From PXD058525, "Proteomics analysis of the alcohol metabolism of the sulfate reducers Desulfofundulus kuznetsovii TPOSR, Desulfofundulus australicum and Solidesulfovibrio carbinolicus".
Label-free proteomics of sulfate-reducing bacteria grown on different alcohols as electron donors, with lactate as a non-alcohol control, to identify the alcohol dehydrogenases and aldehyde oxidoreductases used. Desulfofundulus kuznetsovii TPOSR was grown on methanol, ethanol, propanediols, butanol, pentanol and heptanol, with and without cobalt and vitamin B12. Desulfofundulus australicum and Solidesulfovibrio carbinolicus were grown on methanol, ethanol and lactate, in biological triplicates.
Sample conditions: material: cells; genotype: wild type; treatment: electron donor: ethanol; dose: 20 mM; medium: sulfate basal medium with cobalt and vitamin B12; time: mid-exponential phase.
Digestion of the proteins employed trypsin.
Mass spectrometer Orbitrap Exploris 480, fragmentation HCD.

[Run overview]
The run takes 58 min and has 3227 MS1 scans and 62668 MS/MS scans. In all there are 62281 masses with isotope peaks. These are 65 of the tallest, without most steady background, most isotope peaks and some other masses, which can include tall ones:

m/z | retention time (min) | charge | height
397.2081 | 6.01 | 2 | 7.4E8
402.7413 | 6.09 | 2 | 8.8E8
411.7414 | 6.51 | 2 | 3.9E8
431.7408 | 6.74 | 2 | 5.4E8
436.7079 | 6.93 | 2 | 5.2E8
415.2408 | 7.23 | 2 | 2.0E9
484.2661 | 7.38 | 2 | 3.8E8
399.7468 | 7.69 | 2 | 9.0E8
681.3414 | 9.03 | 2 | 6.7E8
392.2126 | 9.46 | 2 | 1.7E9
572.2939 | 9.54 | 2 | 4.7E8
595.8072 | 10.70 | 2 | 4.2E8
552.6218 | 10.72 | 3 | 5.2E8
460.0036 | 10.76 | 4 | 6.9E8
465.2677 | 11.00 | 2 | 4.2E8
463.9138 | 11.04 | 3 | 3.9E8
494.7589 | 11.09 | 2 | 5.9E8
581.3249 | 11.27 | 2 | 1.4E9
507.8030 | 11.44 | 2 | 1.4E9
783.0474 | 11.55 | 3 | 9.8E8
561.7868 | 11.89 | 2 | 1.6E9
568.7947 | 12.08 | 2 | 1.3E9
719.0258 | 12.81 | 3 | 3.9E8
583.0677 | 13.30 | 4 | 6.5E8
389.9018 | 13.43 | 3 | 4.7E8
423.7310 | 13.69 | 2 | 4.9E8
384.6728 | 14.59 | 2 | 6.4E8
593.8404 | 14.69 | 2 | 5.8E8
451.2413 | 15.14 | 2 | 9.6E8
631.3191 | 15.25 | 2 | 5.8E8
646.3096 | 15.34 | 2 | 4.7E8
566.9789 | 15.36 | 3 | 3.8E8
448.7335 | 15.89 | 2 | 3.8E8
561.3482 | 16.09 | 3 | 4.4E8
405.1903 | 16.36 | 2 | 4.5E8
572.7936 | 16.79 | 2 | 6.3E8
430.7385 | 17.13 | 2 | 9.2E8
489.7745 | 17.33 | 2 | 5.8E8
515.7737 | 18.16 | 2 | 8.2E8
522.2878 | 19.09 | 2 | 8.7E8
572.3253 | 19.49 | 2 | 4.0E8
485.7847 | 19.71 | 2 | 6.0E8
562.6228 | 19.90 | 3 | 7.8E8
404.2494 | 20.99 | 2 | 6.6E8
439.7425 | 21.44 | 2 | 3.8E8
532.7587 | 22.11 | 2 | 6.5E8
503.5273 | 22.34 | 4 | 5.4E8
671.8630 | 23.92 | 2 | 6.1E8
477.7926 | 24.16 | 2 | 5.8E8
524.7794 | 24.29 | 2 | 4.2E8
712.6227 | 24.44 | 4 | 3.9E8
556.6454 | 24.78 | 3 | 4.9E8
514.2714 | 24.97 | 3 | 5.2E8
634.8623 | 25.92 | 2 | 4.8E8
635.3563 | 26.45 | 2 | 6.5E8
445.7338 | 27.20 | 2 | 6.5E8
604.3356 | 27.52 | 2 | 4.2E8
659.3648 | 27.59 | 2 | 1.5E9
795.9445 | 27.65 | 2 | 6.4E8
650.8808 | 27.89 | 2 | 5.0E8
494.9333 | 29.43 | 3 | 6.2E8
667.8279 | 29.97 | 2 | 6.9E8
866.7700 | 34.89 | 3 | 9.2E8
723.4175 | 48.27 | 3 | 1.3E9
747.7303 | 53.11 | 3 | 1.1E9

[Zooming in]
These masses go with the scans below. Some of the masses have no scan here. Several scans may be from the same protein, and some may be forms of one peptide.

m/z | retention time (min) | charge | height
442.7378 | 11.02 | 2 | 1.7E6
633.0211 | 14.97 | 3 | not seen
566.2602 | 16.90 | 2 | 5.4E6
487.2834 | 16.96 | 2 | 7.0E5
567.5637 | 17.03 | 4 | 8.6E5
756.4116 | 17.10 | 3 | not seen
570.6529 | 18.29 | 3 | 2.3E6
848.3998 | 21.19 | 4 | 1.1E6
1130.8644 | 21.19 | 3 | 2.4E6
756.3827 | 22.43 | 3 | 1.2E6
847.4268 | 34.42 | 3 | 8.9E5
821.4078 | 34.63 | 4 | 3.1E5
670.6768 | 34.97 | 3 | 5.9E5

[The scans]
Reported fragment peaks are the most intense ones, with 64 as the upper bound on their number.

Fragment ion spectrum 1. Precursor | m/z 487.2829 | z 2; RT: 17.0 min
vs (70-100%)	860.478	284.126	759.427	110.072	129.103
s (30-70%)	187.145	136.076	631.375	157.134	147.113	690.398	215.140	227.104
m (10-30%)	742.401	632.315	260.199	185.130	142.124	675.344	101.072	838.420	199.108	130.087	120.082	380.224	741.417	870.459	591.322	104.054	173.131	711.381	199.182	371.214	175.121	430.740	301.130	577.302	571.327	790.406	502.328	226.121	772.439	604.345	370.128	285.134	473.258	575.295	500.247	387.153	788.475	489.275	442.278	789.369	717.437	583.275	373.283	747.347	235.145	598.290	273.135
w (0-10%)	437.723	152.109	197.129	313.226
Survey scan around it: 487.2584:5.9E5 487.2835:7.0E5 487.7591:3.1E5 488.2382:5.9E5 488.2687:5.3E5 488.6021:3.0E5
Suggested sequence: LTQEEILK
Chance of being right: 0.99
Interpreted peaks:
* 101.072 = Imm-Q
* 129.103 = y1-H2O+
* 130.087 = y1-NH3+
* 147.113 = y1+
* 187.145 = a2+
* 197.129 = b2-H2O+
* 215.140 = b2+
* 260.199 = y2+
* 371.214 = y6-H2O++
* 373.283 = y3+
* 387.153 = QEE internal
* 430.740 = y7++
* 502.328 = y4+
* 583.275 = b5-H2O+
* 631.375 = y5+
* 741.417 = y6-H2O+
* 742.401 = y6-NH3+
* 759.427 = y6+
* 860.478 = y7+

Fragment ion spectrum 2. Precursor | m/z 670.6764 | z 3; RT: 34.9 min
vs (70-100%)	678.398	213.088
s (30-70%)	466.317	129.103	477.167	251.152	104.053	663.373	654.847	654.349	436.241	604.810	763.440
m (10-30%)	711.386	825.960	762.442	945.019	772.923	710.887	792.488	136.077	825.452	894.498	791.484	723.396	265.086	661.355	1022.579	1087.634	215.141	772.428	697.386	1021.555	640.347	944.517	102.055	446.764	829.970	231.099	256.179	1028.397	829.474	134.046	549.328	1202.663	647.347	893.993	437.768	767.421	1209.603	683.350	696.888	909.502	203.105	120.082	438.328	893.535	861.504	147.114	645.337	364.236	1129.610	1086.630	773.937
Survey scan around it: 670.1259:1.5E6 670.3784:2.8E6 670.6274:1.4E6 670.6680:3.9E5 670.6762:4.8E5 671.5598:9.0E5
Suggested sequence: LHIGPDGKFDGAVLLPDMD
Chance of being right: 0.90
Interpreted peaks:
* 104.053 = Imm-M
* 120.082 = Imm-F
* 134.046 = y1+
* 251.152 = b2+
* 265.086 = y2+
* 364.236 = b3+
* 477.167 = y4+
* 604.810 = b12++
* 645.337 = b13-H2O++
* 654.349 = b13++
* 654.847 = b13++ iso1
* 710.887 = b14++
* 711.386 = b14++ iso1

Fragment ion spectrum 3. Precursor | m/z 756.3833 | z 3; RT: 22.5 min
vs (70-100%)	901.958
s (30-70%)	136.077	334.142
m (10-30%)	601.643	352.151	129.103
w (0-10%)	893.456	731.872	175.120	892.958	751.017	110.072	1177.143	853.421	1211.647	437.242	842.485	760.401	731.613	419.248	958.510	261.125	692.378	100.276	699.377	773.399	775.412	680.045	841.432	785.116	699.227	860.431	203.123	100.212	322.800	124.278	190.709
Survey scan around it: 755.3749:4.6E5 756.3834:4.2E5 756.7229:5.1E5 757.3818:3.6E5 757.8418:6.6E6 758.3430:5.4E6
Suggested sequence: MGYIPITKM[Oxidation]QVERDAQGNVT
Chance of being right: 0.60
Interpreted peaks:
* 136.077 = Imm-Y
* 773.399 = b13-H2O++
* 853.421 = y15++
* 860.431 = y8+
* 892.958 = y16-H2O++
* 893.456 = y16-NH3++
* 901.958 = y16++
* 958.510 = y17++

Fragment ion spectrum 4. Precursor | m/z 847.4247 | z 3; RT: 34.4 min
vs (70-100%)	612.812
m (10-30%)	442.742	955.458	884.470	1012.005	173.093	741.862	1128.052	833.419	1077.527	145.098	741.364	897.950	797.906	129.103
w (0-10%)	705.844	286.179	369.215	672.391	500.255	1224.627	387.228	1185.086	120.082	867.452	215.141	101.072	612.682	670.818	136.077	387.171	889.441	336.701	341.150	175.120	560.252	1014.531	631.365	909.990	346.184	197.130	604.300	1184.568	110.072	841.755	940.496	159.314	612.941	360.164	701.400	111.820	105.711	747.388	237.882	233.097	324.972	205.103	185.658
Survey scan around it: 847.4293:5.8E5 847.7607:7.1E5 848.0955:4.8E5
Suggested sequence: TALTMLDEAIAADPQDPDLRNNR
Chance of being right: 0.99
Interpreted peaks:
* 101.072 = Imm-Q
* 145.098 = a2+
* 173.093 = b2+
* 175.120 = y1+
* 197.130 = LT-H2O internal
* 205.103 = TM-CO internal
* 215.141 = LT internal
* 233.097 = TM internal
* 286.179 = b3+
* 336.701 = y5++
* 341.150 = DPQ internal
* 346.184 = LTM internal
* 369.215 = b4-H2O+
* 387.228 = b4+
* 442.742 = y7++
* 500.255 = y8++
* 604.300 = y10-NH3++
* 612.812 = y10++
* 672.391 = y5+
* 705.844 = y12++
* 741.364 = y13++
* 741.862 = y13++ iso1
* 797.906 = y14++
* 833.419 = y15++
* 841.755 = prec-NH3+++
* 867.452 = y7-NH3+
* 884.470 = y7+
* 889.441 = y16-NH3++
* 897.950 = y16++
* 955.458 = y17++
* 1012.005 = y18++
* 1077.527 = y19++
* 1128.052 = y20++
* 1224.627 = y10+

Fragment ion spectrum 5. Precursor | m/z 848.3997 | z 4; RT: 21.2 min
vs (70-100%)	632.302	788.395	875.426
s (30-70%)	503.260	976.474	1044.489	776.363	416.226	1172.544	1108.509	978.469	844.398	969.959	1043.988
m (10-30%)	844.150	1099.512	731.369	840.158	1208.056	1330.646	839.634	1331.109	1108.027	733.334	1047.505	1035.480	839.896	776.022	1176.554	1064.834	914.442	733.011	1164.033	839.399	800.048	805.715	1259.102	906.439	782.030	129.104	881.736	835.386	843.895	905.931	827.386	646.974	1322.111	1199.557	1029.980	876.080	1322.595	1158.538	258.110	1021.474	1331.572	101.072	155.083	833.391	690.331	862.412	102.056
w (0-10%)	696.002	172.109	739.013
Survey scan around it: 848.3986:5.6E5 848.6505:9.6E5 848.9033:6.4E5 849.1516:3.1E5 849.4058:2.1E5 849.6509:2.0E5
Suggested sequence: QADSTIRQEEQQRQEQMQEATSGVESGPSR
Chance of being right: 0.90
Interpreted peaks:
* 101.072 = a1+
* 102.056 = Imm-E
* 155.083 = GP internal
* 172.109 = a2+
* 258.110 = QE internal
* 416.226 = y4+
* 503.260 = y5+
* 632.302 = y6+
* 731.369 = y7+
* 739.013 = b18+++
* 782.030 = b19+++
* 788.395 = y8+
* 805.715 = b20+++
* 839.399 = b21+++
* 843.895 = prec-H2O++++
* 844.150 = prec-NH3++++
* 844.398 = prec-NH3++++ iso1
* 875.426 = y9+
* 905.931 = b15-NH3++
* 906.439 = b15-NH3++ iso1
* 914.442 = b15++
* 969.959 = b16-NH3++
* 976.474 = y10+
* 978.469 = b16++
* 1035.480 = b17-NH3++
* 1043.988 = b17++
* 1044.489 = y19-NH3++
* 1047.505 = y11+
* 1099.512 = b18-NH3++
* 1108.027 = b18++
* 1108.509 = y20-NH3++
* 1158.538 = b10+
* 1164.033 = b19-NH3++
* 1172.544 = b19++
* 1176.554 = y12+
* 1199.557 = b20-NH3++
* 1208.056 = b20++
* 1322.111 = b23-NH3++

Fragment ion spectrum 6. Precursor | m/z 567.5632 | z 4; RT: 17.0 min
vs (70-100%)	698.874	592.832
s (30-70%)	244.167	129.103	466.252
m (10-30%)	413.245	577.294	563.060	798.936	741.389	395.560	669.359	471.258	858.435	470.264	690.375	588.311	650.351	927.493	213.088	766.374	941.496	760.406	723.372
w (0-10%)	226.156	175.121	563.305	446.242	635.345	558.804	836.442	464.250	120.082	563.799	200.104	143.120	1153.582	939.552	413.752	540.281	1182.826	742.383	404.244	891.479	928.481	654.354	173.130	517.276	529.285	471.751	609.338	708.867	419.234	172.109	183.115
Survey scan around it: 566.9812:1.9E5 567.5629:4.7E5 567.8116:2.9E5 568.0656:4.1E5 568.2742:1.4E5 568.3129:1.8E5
Suggested sequence: QATEKLSIPDPVRQPHPEPK
Chance of being right: 0.90
Interpreted peaks:
* 129.103 = y1-H2O+
* 172.109 = a2+
* 200.104 = b2+
* 213.088 = PD internal
* 226.156 = y2-H2O+
* 244.167 = y2+
* 395.560 = y10+++
* 466.252 = y12+++
* 470.264 = y4+
* 540.281 = b5-H2O+
* 563.060 = prec-H2O++++
* 563.305 = prec-NH3++++
* 592.832 = y10++
* 650.351 = y11++
* 654.354 = b6-NH3+
* 698.874 = y12++
* 741.389 = b7-NH3+
* 798.936 = y14++

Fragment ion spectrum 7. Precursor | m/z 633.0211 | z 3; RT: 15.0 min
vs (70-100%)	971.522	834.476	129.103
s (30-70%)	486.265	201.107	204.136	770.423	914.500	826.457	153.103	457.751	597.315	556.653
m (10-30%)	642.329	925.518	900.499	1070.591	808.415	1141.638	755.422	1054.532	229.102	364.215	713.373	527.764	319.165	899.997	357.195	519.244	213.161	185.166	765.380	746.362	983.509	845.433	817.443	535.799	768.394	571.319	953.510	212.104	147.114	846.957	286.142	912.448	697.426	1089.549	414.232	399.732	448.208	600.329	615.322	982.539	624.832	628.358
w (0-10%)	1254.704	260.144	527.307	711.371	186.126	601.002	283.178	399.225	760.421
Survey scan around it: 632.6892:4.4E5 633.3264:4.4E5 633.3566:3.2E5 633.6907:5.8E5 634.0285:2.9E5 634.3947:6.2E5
Suggested sequence: PMKGEVIAVGPGKLAEDGK selected as M+1
Chance of being right: 0.90
Interpreted peaks:
* 129.103 = y1-H2O+
* 147.114 = y1+
* 185.166 = VI-CO internal
* 186.126 = y2-H2O+
* 201.107 = a2+
* 204.136 = y2+
* 212.104 = GPG internal
* 213.161 = VI internal
* 229.102 = b2+
* 260.144 = MK internal
* 283.178 = PGK internal
* 286.142 = GEV internal
* 319.165 = y3+
* 357.195 = b3+
* 399.225 = GEVI internal
* 448.208 = y4+
* 457.751 = y9++
* 486.265 = y10++
* 519.244 = y5+
* 535.799 = y11++
* 556.653 = y17+++
* 571.319 = y12++
* 600.329 = y18+++
* 642.329 = b6+
* 755.422 = b7+
* 760.421 = y7+
* 770.423 = y16++
* 817.443 = y8+
* 826.457 = b8+
* 834.476 = y17++
* 846.957 = b17++
* 899.997 = y18++
* 900.499 = y18++ iso1
* 914.500 = y9+
* 925.518 = b9+
* 953.510 = y10-H2O+
* 971.522 = y10+
* 982.539 = b10+
* 1070.591 = y11+
* 1141.638 = y12+
* 1254.704 = y13+

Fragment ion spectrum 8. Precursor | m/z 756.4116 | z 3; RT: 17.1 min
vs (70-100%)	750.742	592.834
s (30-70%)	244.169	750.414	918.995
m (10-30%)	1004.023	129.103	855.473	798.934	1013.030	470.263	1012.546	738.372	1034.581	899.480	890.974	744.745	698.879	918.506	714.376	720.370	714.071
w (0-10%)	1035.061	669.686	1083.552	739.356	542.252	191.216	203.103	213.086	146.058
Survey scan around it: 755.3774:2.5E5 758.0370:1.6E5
Same neutral mass as scan 6, at another charge and at about the same time. Recurring here: that scan's y2+, y4+, y10++, y12++ and y14++.
Suggested sequence: QATEKLSIPDPVRQPHPEPK
Chance of being right: 0.90
Interpreted peaks:
* 129.103 = y1-H2O+
* 244.169 = y2+
* 470.263 = y4+
* 592.834 = y10++
* 698.879 = y12++
* 750.414 = prec-H2O+++
* 750.742 = prec-NH3+++
* 798.934 = y14++
* 855.473 = y15++
* 890.974 = b16-NH3++
* 899.480 = b16++
* 1004.023 = b18-NH3++
* 1012.546 = b18++
* 1034.581 = y18++
* 1083.552 = b10+

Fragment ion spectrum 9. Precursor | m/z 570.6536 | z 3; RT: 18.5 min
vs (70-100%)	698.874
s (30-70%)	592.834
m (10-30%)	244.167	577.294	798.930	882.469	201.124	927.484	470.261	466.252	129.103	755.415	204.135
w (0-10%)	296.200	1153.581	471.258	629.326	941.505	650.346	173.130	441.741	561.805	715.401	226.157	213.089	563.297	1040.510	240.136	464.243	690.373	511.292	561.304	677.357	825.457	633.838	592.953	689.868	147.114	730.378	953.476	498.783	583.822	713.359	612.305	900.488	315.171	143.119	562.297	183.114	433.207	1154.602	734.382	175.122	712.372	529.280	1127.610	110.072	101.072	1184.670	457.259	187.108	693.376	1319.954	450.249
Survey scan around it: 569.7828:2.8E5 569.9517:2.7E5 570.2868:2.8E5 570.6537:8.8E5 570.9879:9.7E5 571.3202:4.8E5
Compared with scan 8, this peptide measures about 557.27 Da lighter. Shared peaks include that scan's y2+, y4+, y10++, y12++ and y14++.
Suggested sequence: LSIPDPVRQPHPEPK
Chance of being right: 0.99
Interpreted peaks:
* 101.072 = Imm-Q
* 110.072 = Imm-H
* 129.103 = y1-H2O+
* 147.114 = y1+
* 173.130 = a2+
* 183.114 = b2-H2O+
* 187.108 = y3++
* 201.124 = b2+
* 213.089 = PD internal
* 226.157 = y2-H2O+
* 244.167 = y2+
* 296.200 = b3-H2O+
* 466.252 = y12+++
* 470.261 = y4+
* 583.822 = y10-H2O++
* 592.834 = y10++
* 650.346 = y11++
* 689.868 = y12-H2O++
* 690.373 = y12-H2O++ iso1
* 698.874 = y12++
* 715.401 = PVRQPH internal
* 755.415 = y13++
* 798.930 = y14++

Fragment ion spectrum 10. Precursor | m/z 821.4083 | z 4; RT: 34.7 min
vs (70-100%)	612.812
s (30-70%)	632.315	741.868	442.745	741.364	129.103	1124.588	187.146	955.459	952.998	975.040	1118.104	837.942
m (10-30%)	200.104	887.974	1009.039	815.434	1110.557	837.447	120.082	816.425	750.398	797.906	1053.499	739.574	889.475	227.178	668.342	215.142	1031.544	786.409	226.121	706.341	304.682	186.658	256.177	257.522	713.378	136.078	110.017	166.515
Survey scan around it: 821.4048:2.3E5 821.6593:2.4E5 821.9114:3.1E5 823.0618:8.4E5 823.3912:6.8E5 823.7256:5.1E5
Against scan 4, the neutral mass is about 742.35 Da heavier. Shared peaks include scan 4's y7++, y10++, y13++, y14++ and y17++.
Suggested sequence: AQAAGDTKTALTMLDEAIAADPQDPDLRNNR
Chance of being right: 0.60
Interpreted peaks:
* 200.104 = b2+
* 442.745 = y7++
* 612.812 = y10++
* 741.364 = y13++
* 741.868 = y13++ iso1
* 797.906 = y14++
* 955.459 = y17++

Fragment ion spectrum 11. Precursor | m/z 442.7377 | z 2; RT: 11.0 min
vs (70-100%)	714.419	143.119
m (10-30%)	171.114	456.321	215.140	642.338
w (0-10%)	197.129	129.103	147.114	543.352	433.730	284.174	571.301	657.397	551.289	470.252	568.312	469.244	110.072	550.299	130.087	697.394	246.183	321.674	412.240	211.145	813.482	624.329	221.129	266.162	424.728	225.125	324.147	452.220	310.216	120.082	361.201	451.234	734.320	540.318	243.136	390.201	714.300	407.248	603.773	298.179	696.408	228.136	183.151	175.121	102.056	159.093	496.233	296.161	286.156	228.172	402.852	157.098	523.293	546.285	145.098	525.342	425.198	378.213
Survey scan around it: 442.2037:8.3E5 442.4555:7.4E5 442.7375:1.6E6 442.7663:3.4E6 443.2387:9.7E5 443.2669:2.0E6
Suggested sequence: ELATWHK
Chance of being right: 0.99
Interpreted peaks:
* 102.056 = a1+
* 110.072 = Imm-H
* 129.103 = y1-H2O+
* 130.087 = y1-NH3+
* 147.114 = y1+
* 159.093 = Imm-W
* 215.140 = a2+
* 225.125 = b2-H2O+
* 243.136 = b2+
* 266.162 = y2-H2O+
* 284.174 = y2+
* 286.156 = y4++
* 296.161 = b3-H2O+
* 321.674 = y5++
* 378.213 = y6++
* 425.198 = TWH internal
* 433.730 = prec-H2O++
* 470.252 = y3+
* 496.233 = ATWH internal
* 571.301 = y4+
* 624.329 = y5-H2O+
* 642.338 = y5+
Probable second peptide in the scan: AVGNSPLVK, 2+, precursor 442.77. Ions: b2+ 171.114, b3+ 228.136, y2+ 246.183, y4+ 456.321, y5+ 543.352, y6+ 657.397, y7+ 714.419

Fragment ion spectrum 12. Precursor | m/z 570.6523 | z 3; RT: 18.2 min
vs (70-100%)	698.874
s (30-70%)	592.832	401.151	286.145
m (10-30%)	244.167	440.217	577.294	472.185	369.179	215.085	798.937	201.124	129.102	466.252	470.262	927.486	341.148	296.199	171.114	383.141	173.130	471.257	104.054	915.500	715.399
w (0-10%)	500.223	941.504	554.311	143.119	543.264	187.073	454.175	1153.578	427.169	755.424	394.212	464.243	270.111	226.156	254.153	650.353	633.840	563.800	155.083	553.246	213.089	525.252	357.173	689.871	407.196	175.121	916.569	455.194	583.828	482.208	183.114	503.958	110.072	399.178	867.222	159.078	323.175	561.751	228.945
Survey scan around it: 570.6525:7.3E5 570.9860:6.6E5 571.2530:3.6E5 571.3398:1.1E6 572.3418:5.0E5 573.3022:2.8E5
The same precursor as scan 9 and at about the same time. Shared peaks include scan 9's y2+, y4+, y10++, y11++, y12++, y12+++, y13++ and y14++.
Suggested sequence: LSIPDPVRQPHPEPK
Chance of being right: 0.99
Interpreted peaks:
* 110.072 = Imm-H
* 129.102 = y1-H2O+
* 173.130 = a2+
* 183.114 = b2-H2O+
* 201.124 = b2+
* 226.156 = y2-H2O+
* 244.167 = y2+
* 296.199 = b3-H2O+
* 466.252 = y12+++
* 470.262 = y4+
* 583.828 = y10-H2O++
* 592.832 = y10++
* 650.353 = y11++
* 689.871 = y12-H2O++
* 698.874 = y12++
* 755.424 = y13++
* 798.937 = y14++

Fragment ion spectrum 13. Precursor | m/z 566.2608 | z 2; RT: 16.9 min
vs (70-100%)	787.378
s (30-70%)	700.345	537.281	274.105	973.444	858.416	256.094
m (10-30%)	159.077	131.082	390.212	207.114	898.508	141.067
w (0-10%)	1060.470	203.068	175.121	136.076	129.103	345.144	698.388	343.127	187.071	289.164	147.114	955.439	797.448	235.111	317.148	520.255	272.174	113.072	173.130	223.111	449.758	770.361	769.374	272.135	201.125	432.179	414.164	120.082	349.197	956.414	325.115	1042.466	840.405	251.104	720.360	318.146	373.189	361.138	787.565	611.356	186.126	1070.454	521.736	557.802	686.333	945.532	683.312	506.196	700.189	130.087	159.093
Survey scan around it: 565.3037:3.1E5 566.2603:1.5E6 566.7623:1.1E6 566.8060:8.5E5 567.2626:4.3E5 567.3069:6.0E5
Suggested sequence: ASDASYFTNR
Chance of being right: 0.99
Interpreted peaks:
* 120.082 = Imm-F
* 131.082 = a2+
* 136.076 = Imm-Y
* 141.067 = b2-H2O+
* 159.077 = b2+
* 175.121 = y1+
* 187.071 = DA internal
* 203.068 = SD internal
* 223.111 = SY-CO internal
* 251.104 = SY internal
* 256.094 = b3-H2O+
* 272.135 = y2-NH3+
* 274.105 = b3+
* 289.164 = y2+
* 317.148 = a4+
* 345.144 = b4+
* 361.138 = SDAS internal
* 373.189 = y3-NH3+
* 390.212 = y3+
* 414.164 = b5-H2O+
* 432.179 = b5+
* 520.255 = y4-NH3+
* 521.736 = y9-H2O++
* 537.281 = y4+
* 700.345 = y5+
* 769.374 = y6-H2O+
* 787.378 = y6+
* 840.405 = y7-H2O+
* 858.416 = y7+
* 955.439 = y8-H2O+
* 956.414 = y8-NH3+
* 973.444 = y8+
* 1042.466 = y9-H2O+
* 1060.470 = y9+

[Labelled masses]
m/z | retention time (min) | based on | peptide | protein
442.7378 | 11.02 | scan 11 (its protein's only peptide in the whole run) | ELATWHK | Heat-shock protein (A0A4V0YQP1) (rests on one peptide)
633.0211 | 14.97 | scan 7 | PMKGEVIAVGPGKLAEDGK selected as M+1 | -
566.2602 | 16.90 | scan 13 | ASDASYFTNR | Uncharacterized protein (A0A4V0YQV0)
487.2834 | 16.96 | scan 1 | LTQEEILK | Uncharacterized protein (A0A4V0YQV0)
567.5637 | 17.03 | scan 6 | QATEKLSIPDPVRQPHPEPK | Uncharacterized protein (A0A4V0YQV0)
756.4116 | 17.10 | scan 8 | QATEKLSIPDPVRQPHPEPK | Uncharacterized protein (A0A4V0YQV0)
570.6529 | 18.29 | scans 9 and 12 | LSIPDPVRQPHPEPK | Uncharacterized protein (A0A4V0YQV0)
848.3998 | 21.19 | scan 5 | QADSTIRQEEQQRQEQMQEATSGVESGPSR | Uncharacterized protein (A0A4V0YQV0)
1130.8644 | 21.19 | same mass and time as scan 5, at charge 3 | QADSTIRQEEQQRQEQMQEATSGVESGPSR | Uncharacterized protein (A0A4V0YQV0)
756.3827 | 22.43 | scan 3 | MGYIPITKM[Oxidation]QVERDAQGNVT (uncertain) | Phosphate-binding protein (A0A1M5D5E0), if the peptide is right
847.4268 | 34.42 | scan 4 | TALTMLDEAIAADPQDPDLRNNR | Uncharacterized protein (A0A4V0YQV0)
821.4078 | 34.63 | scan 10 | AQAAGDTKTALTMLDEAIAADPQDPDLRNNR (uncertain) | Uncharacterized protein (A0A4V0YQV0), if the peptide is right
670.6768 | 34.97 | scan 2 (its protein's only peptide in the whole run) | LHIGPDGKFDGAVLLPDMD | Uncharacterized protein (A0A4P6HHI3) (rests on one peptide)

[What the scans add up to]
- Scans 1, 4, 5, 6, 8, 9, 12 and 13: 6 peptides of Uncharacterized protein (C3Y92_10175, A0A4V0YQV0, Solidesulfovibrio carbinolicus). These scans cover residues 23-30, 38-87, 201-223 and 248-257 of its 296 residues. Scan 10 may belong here too.